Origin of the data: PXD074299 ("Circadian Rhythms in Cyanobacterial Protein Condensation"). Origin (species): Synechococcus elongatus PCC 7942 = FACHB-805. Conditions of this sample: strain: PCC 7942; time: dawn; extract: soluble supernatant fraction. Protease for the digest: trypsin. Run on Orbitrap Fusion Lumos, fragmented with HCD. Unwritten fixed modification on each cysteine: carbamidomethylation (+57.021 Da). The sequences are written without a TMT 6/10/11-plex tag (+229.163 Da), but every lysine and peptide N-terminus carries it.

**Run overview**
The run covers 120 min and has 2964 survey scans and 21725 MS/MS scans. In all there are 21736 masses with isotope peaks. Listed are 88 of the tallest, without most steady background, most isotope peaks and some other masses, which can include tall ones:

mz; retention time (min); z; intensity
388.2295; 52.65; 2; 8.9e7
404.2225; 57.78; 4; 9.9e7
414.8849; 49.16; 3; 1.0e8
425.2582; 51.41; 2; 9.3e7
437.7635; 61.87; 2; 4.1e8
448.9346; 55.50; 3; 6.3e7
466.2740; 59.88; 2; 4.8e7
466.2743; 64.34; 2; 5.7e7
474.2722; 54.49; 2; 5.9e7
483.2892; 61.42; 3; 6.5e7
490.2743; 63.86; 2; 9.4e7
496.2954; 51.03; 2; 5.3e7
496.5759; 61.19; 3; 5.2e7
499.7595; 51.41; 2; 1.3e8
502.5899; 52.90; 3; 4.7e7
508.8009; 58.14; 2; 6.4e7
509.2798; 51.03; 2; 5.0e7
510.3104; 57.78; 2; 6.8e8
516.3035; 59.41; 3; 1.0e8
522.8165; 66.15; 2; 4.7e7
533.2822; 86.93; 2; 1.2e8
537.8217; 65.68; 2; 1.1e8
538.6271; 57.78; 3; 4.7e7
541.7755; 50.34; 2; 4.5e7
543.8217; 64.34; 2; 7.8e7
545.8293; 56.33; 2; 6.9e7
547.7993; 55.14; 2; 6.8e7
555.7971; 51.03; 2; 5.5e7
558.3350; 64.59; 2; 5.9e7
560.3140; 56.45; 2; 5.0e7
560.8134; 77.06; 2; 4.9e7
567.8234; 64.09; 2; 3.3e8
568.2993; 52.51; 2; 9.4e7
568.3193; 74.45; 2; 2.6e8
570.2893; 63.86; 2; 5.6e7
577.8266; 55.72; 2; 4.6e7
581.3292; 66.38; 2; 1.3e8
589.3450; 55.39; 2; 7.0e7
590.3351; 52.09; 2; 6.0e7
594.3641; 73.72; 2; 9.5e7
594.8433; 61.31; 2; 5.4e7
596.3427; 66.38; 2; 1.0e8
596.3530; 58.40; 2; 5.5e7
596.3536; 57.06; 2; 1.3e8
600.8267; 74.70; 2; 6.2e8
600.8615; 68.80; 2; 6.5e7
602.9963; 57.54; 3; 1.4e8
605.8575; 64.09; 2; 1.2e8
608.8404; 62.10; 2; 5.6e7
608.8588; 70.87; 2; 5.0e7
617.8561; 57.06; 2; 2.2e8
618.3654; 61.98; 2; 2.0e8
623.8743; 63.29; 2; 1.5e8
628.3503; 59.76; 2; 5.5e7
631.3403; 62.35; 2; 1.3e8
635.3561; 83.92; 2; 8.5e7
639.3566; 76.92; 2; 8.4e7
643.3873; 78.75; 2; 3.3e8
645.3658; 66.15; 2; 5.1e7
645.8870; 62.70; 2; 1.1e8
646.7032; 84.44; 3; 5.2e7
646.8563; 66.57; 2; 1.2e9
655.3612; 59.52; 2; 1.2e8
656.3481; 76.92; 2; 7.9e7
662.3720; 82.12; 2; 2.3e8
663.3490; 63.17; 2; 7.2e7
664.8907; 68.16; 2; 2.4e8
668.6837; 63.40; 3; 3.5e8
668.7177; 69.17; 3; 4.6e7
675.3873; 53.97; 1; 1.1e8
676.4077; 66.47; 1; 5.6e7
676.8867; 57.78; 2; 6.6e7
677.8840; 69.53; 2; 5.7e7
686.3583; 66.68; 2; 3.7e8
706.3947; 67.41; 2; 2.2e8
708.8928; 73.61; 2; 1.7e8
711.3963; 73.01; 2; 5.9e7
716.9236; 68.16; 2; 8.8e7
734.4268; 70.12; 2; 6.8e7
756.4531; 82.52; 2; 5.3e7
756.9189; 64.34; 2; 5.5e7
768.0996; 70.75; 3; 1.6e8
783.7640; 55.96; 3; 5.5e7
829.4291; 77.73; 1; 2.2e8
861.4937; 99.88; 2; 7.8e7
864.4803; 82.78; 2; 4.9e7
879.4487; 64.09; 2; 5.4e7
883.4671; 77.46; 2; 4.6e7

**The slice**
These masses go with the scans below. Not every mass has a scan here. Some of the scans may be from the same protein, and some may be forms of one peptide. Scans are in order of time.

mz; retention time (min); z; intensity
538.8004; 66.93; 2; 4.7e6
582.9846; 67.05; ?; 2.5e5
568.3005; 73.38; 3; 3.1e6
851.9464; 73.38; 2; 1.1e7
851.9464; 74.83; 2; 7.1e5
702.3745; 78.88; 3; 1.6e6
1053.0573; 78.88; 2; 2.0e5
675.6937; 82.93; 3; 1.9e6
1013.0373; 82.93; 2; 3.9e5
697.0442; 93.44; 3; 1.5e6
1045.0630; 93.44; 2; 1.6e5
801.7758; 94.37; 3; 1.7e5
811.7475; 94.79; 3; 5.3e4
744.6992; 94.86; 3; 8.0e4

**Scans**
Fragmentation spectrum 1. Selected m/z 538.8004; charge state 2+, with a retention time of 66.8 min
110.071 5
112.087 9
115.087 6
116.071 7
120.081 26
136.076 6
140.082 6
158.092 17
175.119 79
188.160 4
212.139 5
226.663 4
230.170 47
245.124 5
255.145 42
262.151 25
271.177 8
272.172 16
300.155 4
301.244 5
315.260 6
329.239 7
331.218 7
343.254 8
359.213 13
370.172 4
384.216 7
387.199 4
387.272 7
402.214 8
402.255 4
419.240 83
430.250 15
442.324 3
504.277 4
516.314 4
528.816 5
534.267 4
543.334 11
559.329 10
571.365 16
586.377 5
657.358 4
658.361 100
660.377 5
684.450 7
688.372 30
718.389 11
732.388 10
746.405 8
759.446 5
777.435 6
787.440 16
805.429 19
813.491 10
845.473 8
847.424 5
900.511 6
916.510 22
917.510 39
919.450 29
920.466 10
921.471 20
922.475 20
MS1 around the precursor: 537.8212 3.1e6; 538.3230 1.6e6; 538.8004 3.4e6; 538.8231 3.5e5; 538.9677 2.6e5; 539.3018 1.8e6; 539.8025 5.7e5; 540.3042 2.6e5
Interpretation: EALDFPR
Assignment confidence: 0.99
Competing matches: none
From: DRTGG domain-containing protein (Synpcc7942_0863, Q31PX6)
Assignments: 112.087 [immonium R-NH3], 120.081 [immonium F], 158.092 [y1-NH3], 175.119 [y1], 230.170 [intact tag], 245.124 [FP internal], 255.145 [y2-NH3], 272.172 [y2], 300.155 [ALD internal], 331.218 [a1], 359.213 [b1], 402.214 [y3-NH3], 402.255 [a2], 419.240 [y3], 430.250 [b2], 534.267 [y4], 543.334 [b3], 658.361 [b4], 718.389 [y6], 777.435 [a5], 805.429 [b5]

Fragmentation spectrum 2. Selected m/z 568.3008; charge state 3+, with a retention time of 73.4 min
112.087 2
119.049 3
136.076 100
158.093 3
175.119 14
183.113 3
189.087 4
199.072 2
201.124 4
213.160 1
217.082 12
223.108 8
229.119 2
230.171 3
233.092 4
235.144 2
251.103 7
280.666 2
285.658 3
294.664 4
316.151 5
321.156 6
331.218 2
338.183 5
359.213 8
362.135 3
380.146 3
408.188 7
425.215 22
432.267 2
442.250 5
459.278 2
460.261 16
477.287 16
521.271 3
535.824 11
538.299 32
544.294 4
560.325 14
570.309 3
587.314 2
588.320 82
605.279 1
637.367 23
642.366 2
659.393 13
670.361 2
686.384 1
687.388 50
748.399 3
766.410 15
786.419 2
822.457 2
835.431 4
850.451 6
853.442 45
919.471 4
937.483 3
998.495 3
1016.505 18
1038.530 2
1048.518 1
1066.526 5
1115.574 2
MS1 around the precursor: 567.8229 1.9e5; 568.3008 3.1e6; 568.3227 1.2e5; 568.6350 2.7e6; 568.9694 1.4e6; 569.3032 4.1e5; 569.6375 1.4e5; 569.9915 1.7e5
Interpretation: ETQVYSEVLSYR
Assignment confidence: 0.99
Competing matches: none
From: GMP synthase [glutamine-hydrolyzing] (guaA, Q5N2F8)
Assignments: 112.087 [immonium R-NH3], 136.076 [immonium Y], 158.093 [y1-NH3], 175.119 [y1], 183.113 [LS-H2O internal], 189.087 [SE-CO internal], 199.072 [SE-H2O internal], 201.124 [LS internal], 213.160 [VL internal], 217.082 [SE internal], 223.108 [YS-CO internal], 229.119 [EV internal], 230.171 [intact tag], 233.092 [YS-H2O internal], 251.103 [YS internal], 316.151 [SEV internal], 321.156 [y2-NH3], 331.218 [a1], 338.183 [y2], 359.213 [b1], 362.135 [YSE-H2O internal], 380.146 [YSE internal], 408.188 [y3-NH3], 425.215 [y3], 432.267 [a2], 442.250 [b2-H2O], 460.261 [b2], 521.271 [y4-NH3], 538.299 [y4], 560.325 [a3], 570.309 [b3-H2O], 588.320 [b3], 637.367 [y5], 659.393 [a4], 670.361 [b4-NH3], 687.388 [b4], 748.399 [y6-H2O], 766.410 [y6], 822.457 [a5], 835.431 [y7-H2O], 850.451 [b5], 853.442 [y7], 919.471 [b6-H2O], 937.483 [b6], 998.495 [y8-H2O], 1016.505 [y8], 1038.530 [a7], 1048.518 [b7-H2O], 1066.526 [b7], 1115.574 [y9]

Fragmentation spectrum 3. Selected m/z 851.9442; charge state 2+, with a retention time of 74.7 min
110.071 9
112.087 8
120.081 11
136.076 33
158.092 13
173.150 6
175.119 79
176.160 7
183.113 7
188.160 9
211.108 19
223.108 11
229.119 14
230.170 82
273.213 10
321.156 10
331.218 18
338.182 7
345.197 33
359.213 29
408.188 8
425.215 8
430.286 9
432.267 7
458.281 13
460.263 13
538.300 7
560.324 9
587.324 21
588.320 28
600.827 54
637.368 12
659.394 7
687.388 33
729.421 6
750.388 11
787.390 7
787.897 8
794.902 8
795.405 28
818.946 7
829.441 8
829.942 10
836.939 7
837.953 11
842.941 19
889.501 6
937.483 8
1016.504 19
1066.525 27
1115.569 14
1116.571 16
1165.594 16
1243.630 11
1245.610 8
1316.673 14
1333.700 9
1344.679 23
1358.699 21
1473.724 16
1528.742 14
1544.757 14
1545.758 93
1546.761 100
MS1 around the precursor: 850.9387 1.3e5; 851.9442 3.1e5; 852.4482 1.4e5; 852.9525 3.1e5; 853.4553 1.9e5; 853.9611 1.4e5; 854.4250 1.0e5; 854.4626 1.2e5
Same neutral mass as scan 2, at another charge. Shared peaks include that scan's b7, y1, y2, y3, y4, y5, y8 and y9.
Interpretation: ETQVYSEVLSYR
Assignment confidence: 0.99
Competing matches: none
From: GMP synthase [glutamine-hydrolyzing] (guaA, Q5N2F8)
Assignments: 112.087 [immonium R-NH3], 136.076 [immonium Y], 158.092 [y1-NH3], 175.119 [y1], 230.170 [intact tag], 321.156 [y2-NH3], 331.218 [a1], 338.182 [y2], 359.213 [b1], 408.188 [y3-NH3], 425.215 [y3], 432.267 [a2], 460.263 [b2], 538.300 [y4], 560.324 [a3], 588.320 [b3], 637.368 [y5], 659.394 [a4], 687.388 [b4], 842.941 [prec-H2O 2+], 937.483 [b6], 1016.504 [y8], 1066.525 [b7], 1115.569 [y9], 1116.571 [y9 isotope], 1165.594 [b8], 1243.630 [y10], 1344.679 [y11]

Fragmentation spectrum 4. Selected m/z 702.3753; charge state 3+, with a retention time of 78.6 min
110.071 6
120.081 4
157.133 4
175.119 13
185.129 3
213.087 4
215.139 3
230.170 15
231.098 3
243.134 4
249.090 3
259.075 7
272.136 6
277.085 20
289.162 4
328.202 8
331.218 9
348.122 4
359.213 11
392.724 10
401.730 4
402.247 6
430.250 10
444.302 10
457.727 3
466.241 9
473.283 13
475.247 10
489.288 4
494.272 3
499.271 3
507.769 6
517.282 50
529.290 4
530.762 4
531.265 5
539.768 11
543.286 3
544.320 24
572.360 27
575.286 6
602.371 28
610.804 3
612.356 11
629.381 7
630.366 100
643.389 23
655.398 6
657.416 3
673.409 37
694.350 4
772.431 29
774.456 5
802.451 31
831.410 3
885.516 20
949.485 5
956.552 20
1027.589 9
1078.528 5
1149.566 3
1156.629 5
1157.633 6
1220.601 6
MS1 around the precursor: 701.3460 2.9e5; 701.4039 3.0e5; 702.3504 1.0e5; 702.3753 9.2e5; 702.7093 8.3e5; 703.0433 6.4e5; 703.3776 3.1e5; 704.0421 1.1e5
Interpretation: TLQTEM(ox)EAALEVAALNR
Assignment confidence: 0.99
Competing matches: none
From: GMP synthase [glutamine-hydrolyzing] (guaA, Q5N2F8)
Assignments: 157.133 [AL-CO internal], 175.119 [y1], 185.129 [AL internal], 213.087 [TE-H2O internal], 215.139 [LE-CO internal], 230.170 [intact tag], 231.098 [TE internal], 243.134 [LE internal], 249.090 [EM(ox)-CO internal], 259.075 [EM(ox)-H2O internal], 272.136 [y2-NH3], 277.085 [EM(ox) internal], 289.162 [y2], 331.218 [b1], 348.122 [M(ox)EA internal], 402.247 [y3], 444.302 [b2], 473.283 [y4], 544.320 [y5], 572.360 [b3], 643.389 [y6], 655.398 [b4-H2O], 673.409 [b4], 772.431 [y7], 774.456 [a5], 802.451 [b5], 831.410 [y15 2+], 885.516 [y8], 949.485 [b6], 956.552 [y9], 1027.589 [y10], 1078.528 [b7], 1149.566 [b8], 1156.629 [y11], 1157.633 [y11 isotope], 1220.601 [b9]

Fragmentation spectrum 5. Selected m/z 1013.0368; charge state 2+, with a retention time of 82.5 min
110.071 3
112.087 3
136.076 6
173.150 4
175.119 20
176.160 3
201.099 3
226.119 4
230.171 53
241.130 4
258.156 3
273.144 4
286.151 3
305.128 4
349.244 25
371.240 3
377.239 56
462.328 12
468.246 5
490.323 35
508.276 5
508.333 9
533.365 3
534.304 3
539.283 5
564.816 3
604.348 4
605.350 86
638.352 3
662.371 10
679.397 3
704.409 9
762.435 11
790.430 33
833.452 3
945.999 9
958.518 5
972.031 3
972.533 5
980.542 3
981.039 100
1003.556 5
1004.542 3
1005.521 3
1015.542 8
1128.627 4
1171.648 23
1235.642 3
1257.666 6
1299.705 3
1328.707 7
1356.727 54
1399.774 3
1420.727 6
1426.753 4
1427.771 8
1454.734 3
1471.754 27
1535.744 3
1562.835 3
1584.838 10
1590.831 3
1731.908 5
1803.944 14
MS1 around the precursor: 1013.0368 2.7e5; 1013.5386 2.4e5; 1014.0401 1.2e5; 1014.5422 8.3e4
Interpretation: FIN(deam)GQPAGLEAVYLM(ox)R
Assignment confidence: 0.99
Competing matches: none
From: Photosystem II reaction center Psb28 protein (psb28, Q31ML0)
Assignments: 112.087 [immonium R-NH3], 136.076 [immonium Y], 175.119 [y1], 226.119 [QP internal], 230.171 [intact tag], 258.156 [y2-CH4SO], 305.128 [y2-NH3], 349.244 [a1], 371.240 [y3-CH4SO], 377.239 [b1], 462.328 [a2], 468.246 [PAGLE internal], 490.323 [b2], 534.304 [y4-CH4SO], 539.283 [PAGLEA internal], 605.350 [b3], 662.371 [b4], 704.409 [y6-CH4SO], 762.435 [a5], 790.430 [b5], 833.452 [y7-CH4SO], 958.518 [b7], 981.039 [prec-CH4SO 2+], 1003.556 [y9-CH4SO], 1015.542 [b8], 1128.627 [b9], 1171.648 [y11-CH4SO], 1235.642 [y11], 1257.666 [b10], 1299.705 [y12-CH4SO], 1328.707 [b11], 1356.727 [y13-CH4SO], 1399.774 [a12], 1420.727 [y13], 1427.771 [b12], 1471.754 [y14-CH4SO], 1535.744 [y14], 1562.835 [a13], 1584.838 [y15-CH4SO], 1590.831 [b13]

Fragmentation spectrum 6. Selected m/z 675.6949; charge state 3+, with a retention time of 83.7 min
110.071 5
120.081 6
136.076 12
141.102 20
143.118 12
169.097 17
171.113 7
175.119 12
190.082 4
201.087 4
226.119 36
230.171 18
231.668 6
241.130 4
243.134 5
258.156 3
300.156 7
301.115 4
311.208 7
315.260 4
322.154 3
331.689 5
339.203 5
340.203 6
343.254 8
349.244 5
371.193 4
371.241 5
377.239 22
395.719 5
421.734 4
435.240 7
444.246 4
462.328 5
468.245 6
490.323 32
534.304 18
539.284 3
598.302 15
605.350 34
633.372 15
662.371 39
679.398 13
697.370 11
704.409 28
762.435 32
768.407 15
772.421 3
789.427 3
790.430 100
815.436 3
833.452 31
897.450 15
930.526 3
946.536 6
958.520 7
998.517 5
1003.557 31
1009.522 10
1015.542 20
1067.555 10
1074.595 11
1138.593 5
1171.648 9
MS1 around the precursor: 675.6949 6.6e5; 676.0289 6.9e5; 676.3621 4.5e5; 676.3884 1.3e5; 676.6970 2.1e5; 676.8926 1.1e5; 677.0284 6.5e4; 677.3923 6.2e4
Same neutral mass as scan 5, at another charge. The peaks in common include that scan's b1, b2, b3, b4, b5, b7, b8 and y1.
Interpretation: FIN(deam)GQPAGLEAVYLM(ox)R
Assignment confidence: 0.99
Competing matches: none
From: Photosystem II reaction center Psb28 protein (psb28, Q31ML0)
Assignments: 120.081 [immonium F], 136.076 [immonium Y], 141.102 [PA-CO internal], 143.118 [GL-CO internal], 169.097 [PA internal], 171.113 [GL internal], 175.119 [y1], 201.087 [EA internal], 226.119 [QP internal], 230.171 [intact tag], 243.134 [LE internal], 258.156 [y2-CH4SO], 300.156 [GLE internal], 301.115 [N(deam)GQ internal], 322.154 [y2], 339.203 [PAGL internal], 349.244 [a1], 371.193 [AGLE internal], 371.241 [y3-CH4SO], 377.239 [b1], 435.240 [y3], 462.328 [a2], 468.245 [PAGLE internal], 490.323 [b2], 534.304 [y4-CH4SO], 539.284 [PAGLEA internal], 598.302 [y4], 605.350 [b3], 633.372 [y5-CH4SO], 662.371 [b4], 697.370 [y5], 704.409 [y6-CH4SO], 762.435 [a5], 768.407 [y6], 772.421 [b5-H2O], 790.430 [b5], 833.452 [y7-CH4SO], 897.450 [y7], 930.526 [a7], 946.536 [y8-CH4SO], 958.520 [b7], 998.517 [b8-NH3], 1003.557 [y9-CH4SO], 1015.542 [b8], 1067.555 [y9], 1074.595 [y10-CH4SO], 1138.593 [y10], 1171.648 [y11-CH4SO]

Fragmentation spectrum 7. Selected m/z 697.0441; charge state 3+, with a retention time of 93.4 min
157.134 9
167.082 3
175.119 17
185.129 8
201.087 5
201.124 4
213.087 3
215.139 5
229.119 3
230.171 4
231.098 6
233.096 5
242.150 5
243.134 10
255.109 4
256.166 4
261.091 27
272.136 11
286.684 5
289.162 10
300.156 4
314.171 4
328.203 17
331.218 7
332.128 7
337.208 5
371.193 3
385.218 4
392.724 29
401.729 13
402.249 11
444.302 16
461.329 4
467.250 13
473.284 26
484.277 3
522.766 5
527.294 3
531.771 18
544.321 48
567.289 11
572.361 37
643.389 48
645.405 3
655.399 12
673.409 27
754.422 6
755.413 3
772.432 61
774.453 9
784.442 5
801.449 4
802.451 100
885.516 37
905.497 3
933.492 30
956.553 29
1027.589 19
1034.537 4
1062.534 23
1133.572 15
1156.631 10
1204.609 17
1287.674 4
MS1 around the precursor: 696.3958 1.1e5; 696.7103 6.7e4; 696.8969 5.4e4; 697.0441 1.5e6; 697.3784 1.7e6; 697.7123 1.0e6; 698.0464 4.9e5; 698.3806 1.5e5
Compared with scan 4, the neutral mass is about 15.99 Da lighter. Recurring here: scan 4's y4, y5, y6, y7, y8, y9, y10 and y11. Shifted by that mass: that scan's b6 to 933.492, b7 to 1062.534, b8 to 1133.572, b9 to 1204.609.
Interpretation: TLQTEMEAALEVAALNR
Assignment confidence: 0.99
Competing matches: none
From: GMP synthase [glutamine-hydrolyzing] (guaA, Q5N2F8)
Assignments: 157.134 [AL-CO internal], 175.119 [y1], 185.129 [AL internal], 201.087 [EA internal], 201.124 [EV-CO internal], 213.087 [TE-H2O internal], 215.139 [LE-CO internal], 229.119 [EV internal], 230.171 [intact tag], 231.098 [TE internal], 233.096 [EM-CO internal], 242.150 [LQ internal], 243.134 [LE internal], 256.166 [AAL internal], 261.091 [EM internal], 272.136 [y2-NH3], 289.162 [y2], 300.156 [EVA internal], 314.171 [ALE internal], 331.218 [b1], 332.128 [MEA internal], 371.193 [EVAA internal], 385.218 [y3-NH3], 402.249 [y3], 444.302 [b2], 473.284 [y4], 527.294 [y5-NH3], 544.321 [y5], 572.361 [b3], 643.389 [y6], 645.405 [a4], 655.399 [b4-H2O], 673.409 [b4], 754.422 [y7-H2O], 755.413 [y7-H2O isotope], 772.432 [y7], 774.453 [a5], 784.442 [b5-H2O], 802.451 [b5], 885.516 [y8], 905.497 [a6], 933.492 [b6], 956.553 [y9], 1027.589 [y10], 1034.537 [a7], 1062.534 [b7], 1133.572 [b8], 1156.631 [y11], 1204.609 [b9], 1287.674 [y12]

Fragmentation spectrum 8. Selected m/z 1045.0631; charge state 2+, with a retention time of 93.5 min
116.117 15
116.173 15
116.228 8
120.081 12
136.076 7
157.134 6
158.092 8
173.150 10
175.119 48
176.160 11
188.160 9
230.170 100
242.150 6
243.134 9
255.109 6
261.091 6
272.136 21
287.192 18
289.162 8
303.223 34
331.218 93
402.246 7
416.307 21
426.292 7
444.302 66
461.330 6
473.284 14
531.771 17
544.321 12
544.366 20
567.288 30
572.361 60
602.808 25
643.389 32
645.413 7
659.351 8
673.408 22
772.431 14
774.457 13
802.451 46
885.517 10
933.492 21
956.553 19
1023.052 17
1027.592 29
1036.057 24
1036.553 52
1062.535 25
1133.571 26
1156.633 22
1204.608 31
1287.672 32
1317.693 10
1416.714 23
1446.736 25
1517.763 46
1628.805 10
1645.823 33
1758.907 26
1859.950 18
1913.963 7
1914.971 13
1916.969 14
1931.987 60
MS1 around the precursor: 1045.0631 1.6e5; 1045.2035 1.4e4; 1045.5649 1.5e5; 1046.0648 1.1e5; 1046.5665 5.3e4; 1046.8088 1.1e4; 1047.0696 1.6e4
Same neutral mass as scan 7, in a different charge state and at about the same time. The peaks in common include scan 7's y5, y6, y7, y8, y9, y10, y11 and y12.
Interpretation: TLQTEMEAALEVAALNR
Assignment confidence: 0.99
Competing matches: none
From: GMP synthase [glutamine-hydrolyzing] (guaA, Q5N2F8)
Assignments: 158.092 [y1-NH3], 175.119 [y1], 230.170 [intact tag], 242.150 [LQ internal], 243.134 [LE internal], 261.091 [EM internal], 272.136 [y2-NH3], 289.162 [y2], 303.223 [a1], 331.218 [b1], 402.246 [y3], 416.307 [a2], 426.292 [b2-H2O], 444.302 [b2], 473.284 [y4], 544.321 [y5], 544.366 [a3], 572.361 [b3], 643.389 [y6], 645.413 [a4], 673.408 [b4], 772.431 [y7], 774.457 [a5], 802.451 [b5], 885.517 [y8], 933.492 [b6], 956.553 [y9], 1027.592 [y10], 1036.057 [prec-H2O 2+], 1036.553 [prec-NH3 2+], 1062.535 [b7], 1133.571 [b8], 1156.633 [y11], 1204.608 [b9], 1287.672 [y12], 1317.693 [b10], 1416.714 [y13], 1446.736 [b11], 1517.763 [y14], 1628.805 [y15-NH3], 1645.823 [y15], 1758.907 [y16]

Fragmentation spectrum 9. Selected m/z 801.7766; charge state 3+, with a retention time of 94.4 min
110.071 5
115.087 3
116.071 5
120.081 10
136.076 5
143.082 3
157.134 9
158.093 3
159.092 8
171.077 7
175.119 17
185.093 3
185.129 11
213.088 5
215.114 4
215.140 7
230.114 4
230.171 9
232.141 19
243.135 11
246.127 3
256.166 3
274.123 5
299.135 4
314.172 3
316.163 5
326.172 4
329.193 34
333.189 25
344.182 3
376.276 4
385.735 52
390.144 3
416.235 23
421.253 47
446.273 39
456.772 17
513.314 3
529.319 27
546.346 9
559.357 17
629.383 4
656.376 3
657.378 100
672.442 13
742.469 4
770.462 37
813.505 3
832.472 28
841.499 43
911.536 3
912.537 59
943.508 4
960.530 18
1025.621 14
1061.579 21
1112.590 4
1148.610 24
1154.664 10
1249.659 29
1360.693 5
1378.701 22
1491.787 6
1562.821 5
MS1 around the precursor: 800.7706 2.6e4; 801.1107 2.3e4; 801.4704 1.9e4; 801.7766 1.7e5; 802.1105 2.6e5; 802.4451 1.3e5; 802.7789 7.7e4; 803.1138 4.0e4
Interpretation: ADIQLAALETSTQCLILTGR
Assignment confidence: 0.99
Competing matches: none
From: DRTGG domain-containing protein (Synpcc7942_0863, Q31PX6)
Assignments: 115.087 [AA-CO internal], 143.082 [AA internal], 157.134 [LA-CO internal], 158.093 [y1-NH3], 175.119 [y1], 185.129 [LA internal], 215.114 [y2-NH3], 215.140 [LT internal], 230.114 [TQ internal], 230.171 [intact tag], 232.141 [y2], 243.135 [LE internal], 246.127 [CL-CO internal], 256.166 [LAA internal], 274.123 [CL internal], 314.172 [ALE internal], 316.163 [y3-NH3], 326.172 [LET-H2O internal], 333.189 [y3], 344.182 [LET internal], 390.144 [TQC internal], 416.235 [b2], 446.273 [y4], 529.319 [b3], 559.357 [y5], 629.383 [a4], 657.378 [b4], 672.442 [y6], 742.469 [a5], 770.462 [b5], 813.505 [a6], 832.472 [y7], 841.499 [b6], 912.537 [b7], 943.508 [y8-NH3], 960.530 [y8], 1025.621 [b8], 1061.579 [y9], 1148.610 [y10], 1154.664 [b9], 1249.659 [y11], 1360.693 [y12-H2O], 1378.701 [y12], 1491.787 [y13], 1562.821 [y14]

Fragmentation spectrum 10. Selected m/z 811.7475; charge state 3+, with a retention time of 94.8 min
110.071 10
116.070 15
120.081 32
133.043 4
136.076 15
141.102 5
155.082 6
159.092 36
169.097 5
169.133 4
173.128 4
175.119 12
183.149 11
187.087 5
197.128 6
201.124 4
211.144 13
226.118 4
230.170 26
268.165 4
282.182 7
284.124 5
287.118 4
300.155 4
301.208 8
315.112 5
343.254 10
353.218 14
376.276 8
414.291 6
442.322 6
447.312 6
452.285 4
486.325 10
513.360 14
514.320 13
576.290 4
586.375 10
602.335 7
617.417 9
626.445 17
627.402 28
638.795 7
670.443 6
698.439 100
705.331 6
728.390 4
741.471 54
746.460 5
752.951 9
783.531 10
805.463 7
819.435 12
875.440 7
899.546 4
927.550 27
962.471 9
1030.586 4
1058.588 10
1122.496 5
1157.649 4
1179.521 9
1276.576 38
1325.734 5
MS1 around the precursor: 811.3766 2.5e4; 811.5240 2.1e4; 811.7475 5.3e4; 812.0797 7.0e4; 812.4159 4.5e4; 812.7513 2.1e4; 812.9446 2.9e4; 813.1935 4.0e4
Interpretation: ALVLDWMVPGCSGLEICQR
Assignment confidence: 0.99
Competing matches: none
From: ANL23 (Synpcc7942_B2647, Q8KUV6)
Assignments: 133.043 [immonium C(cam)], 159.092 [immonium W], 175.119 [y1], 230.170 [intact tag], 300.155 [GLE internal], 301.208 [b1], 315.112 [PGC internal], 414.291 [b2], 513.360 [b3], 576.290 [y4], 626.445 [b4], 638.795 [y11 2+], 705.331 [y5], 741.471 [b5], 875.440 [y7], 899.546 [a6], 927.550 [b6], 962.471 [y8], 1030.586 [a7], 1058.588 [b7], 1122.496 [y9], 1157.649 [b8], 1179.521 [y10], 1276.576 [y11]

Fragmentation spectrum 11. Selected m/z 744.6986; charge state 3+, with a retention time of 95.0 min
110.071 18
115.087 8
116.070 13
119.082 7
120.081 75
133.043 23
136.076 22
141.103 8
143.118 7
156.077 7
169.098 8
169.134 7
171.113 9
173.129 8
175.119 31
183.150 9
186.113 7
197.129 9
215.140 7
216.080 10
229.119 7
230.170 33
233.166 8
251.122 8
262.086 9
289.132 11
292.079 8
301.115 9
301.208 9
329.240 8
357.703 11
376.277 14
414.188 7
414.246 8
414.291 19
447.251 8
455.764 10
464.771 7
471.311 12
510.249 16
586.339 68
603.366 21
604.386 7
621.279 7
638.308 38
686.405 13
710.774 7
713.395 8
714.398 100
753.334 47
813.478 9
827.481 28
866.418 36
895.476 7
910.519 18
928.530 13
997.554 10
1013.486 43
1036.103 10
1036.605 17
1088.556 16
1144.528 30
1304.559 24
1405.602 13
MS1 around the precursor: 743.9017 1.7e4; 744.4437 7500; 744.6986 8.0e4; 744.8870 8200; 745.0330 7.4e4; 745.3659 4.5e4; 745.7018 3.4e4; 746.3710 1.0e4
Interpretation: AIGDQLTCMFIDQGFMR
Assignment confidence: 0.99
Competing matches: none
From: GMP synthase [glutamine-hydrolyzing] (guaA, Q5N2F8)
Assignments: 120.081 [immonium F], 133.043 [immonium C(cam)], 143.118 [IG-CO internal], 171.113 [IG internal], 175.119 [y1], 197.129 [LT-H2O internal], 215.140 [LT internal], 229.119 [ID internal], 230.170 [intact tag], 262.086 [TC internal], 289.132 [y2-NH3], 292.079 [CM internal], 301.115 [GDQ internal], 301.208 [b1], 414.291 [b2], 471.311 [b3], 510.249 [y4], 586.339 [b4], 621.279 [y5-NH3], 638.308 [y5], 686.405 [a5], 714.398 [b5], 753.334 [y6], 827.481 [b6], 866.418 [y7], 910.519 [b7-H2O], 928.530 [b7], 1013.486 [y8], 1088.556 [b8], 1144.528 [y9], 1304.559 [y10], 1405.602 [y11]

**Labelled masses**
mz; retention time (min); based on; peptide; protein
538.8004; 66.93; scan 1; EALDFPR; DRTGG domain-containing protein (Q31PX6)
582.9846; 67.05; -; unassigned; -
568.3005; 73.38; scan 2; ETQVYSEVLSYR; guaA
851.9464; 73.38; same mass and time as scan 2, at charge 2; ETQVYSEVLSYR; guaA
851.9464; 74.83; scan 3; ETQVYSEVLSYR; guaA
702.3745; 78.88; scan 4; TLQTEM(ox)EAALEVAALNR; guaA
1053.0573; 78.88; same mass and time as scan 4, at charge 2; TLQTEM(ox)EAALEVAALNR; guaA
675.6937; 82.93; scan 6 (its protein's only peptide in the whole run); FIN(deam)GQPAGLEAVYLM(ox)R; psb28 (rests on one peptide)
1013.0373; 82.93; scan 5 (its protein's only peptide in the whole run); FIN(deam)GQPAGLEAVYLM(ox)R; psb28 (rests on one peptide)
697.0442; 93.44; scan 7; TLQTEMEAALEVAALNR; guaA
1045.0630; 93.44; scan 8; TLQTEMEAALEVAALNR; guaA
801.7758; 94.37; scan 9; ADIQLAALETSTQCLILTGR; DRTGG domain-containing protein (Q31PX6)
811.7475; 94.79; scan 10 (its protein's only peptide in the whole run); ALVLDWMVPGCSGLEICQR; ANL23 (Q8KUV6) (rests on one peptide)
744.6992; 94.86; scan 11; AIGDQLTCMFIDQGFMR; guaA

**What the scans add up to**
- Scans 1 and 9: 2 peptides of DRTGG domain-containing protein (Synpcc7942_0863, Q31PX6). These scans cover residues 298-317 and 373-379 of its 393 residues.
- Scans 2, 3, 4, 7, 8 and 11: 3 peptides of GMP synthase [glutamine-hydrolyzing] (guaA, Q5N2F8). These scans cover residues 2-18, 40-51 and 253-269 of its 534 residues.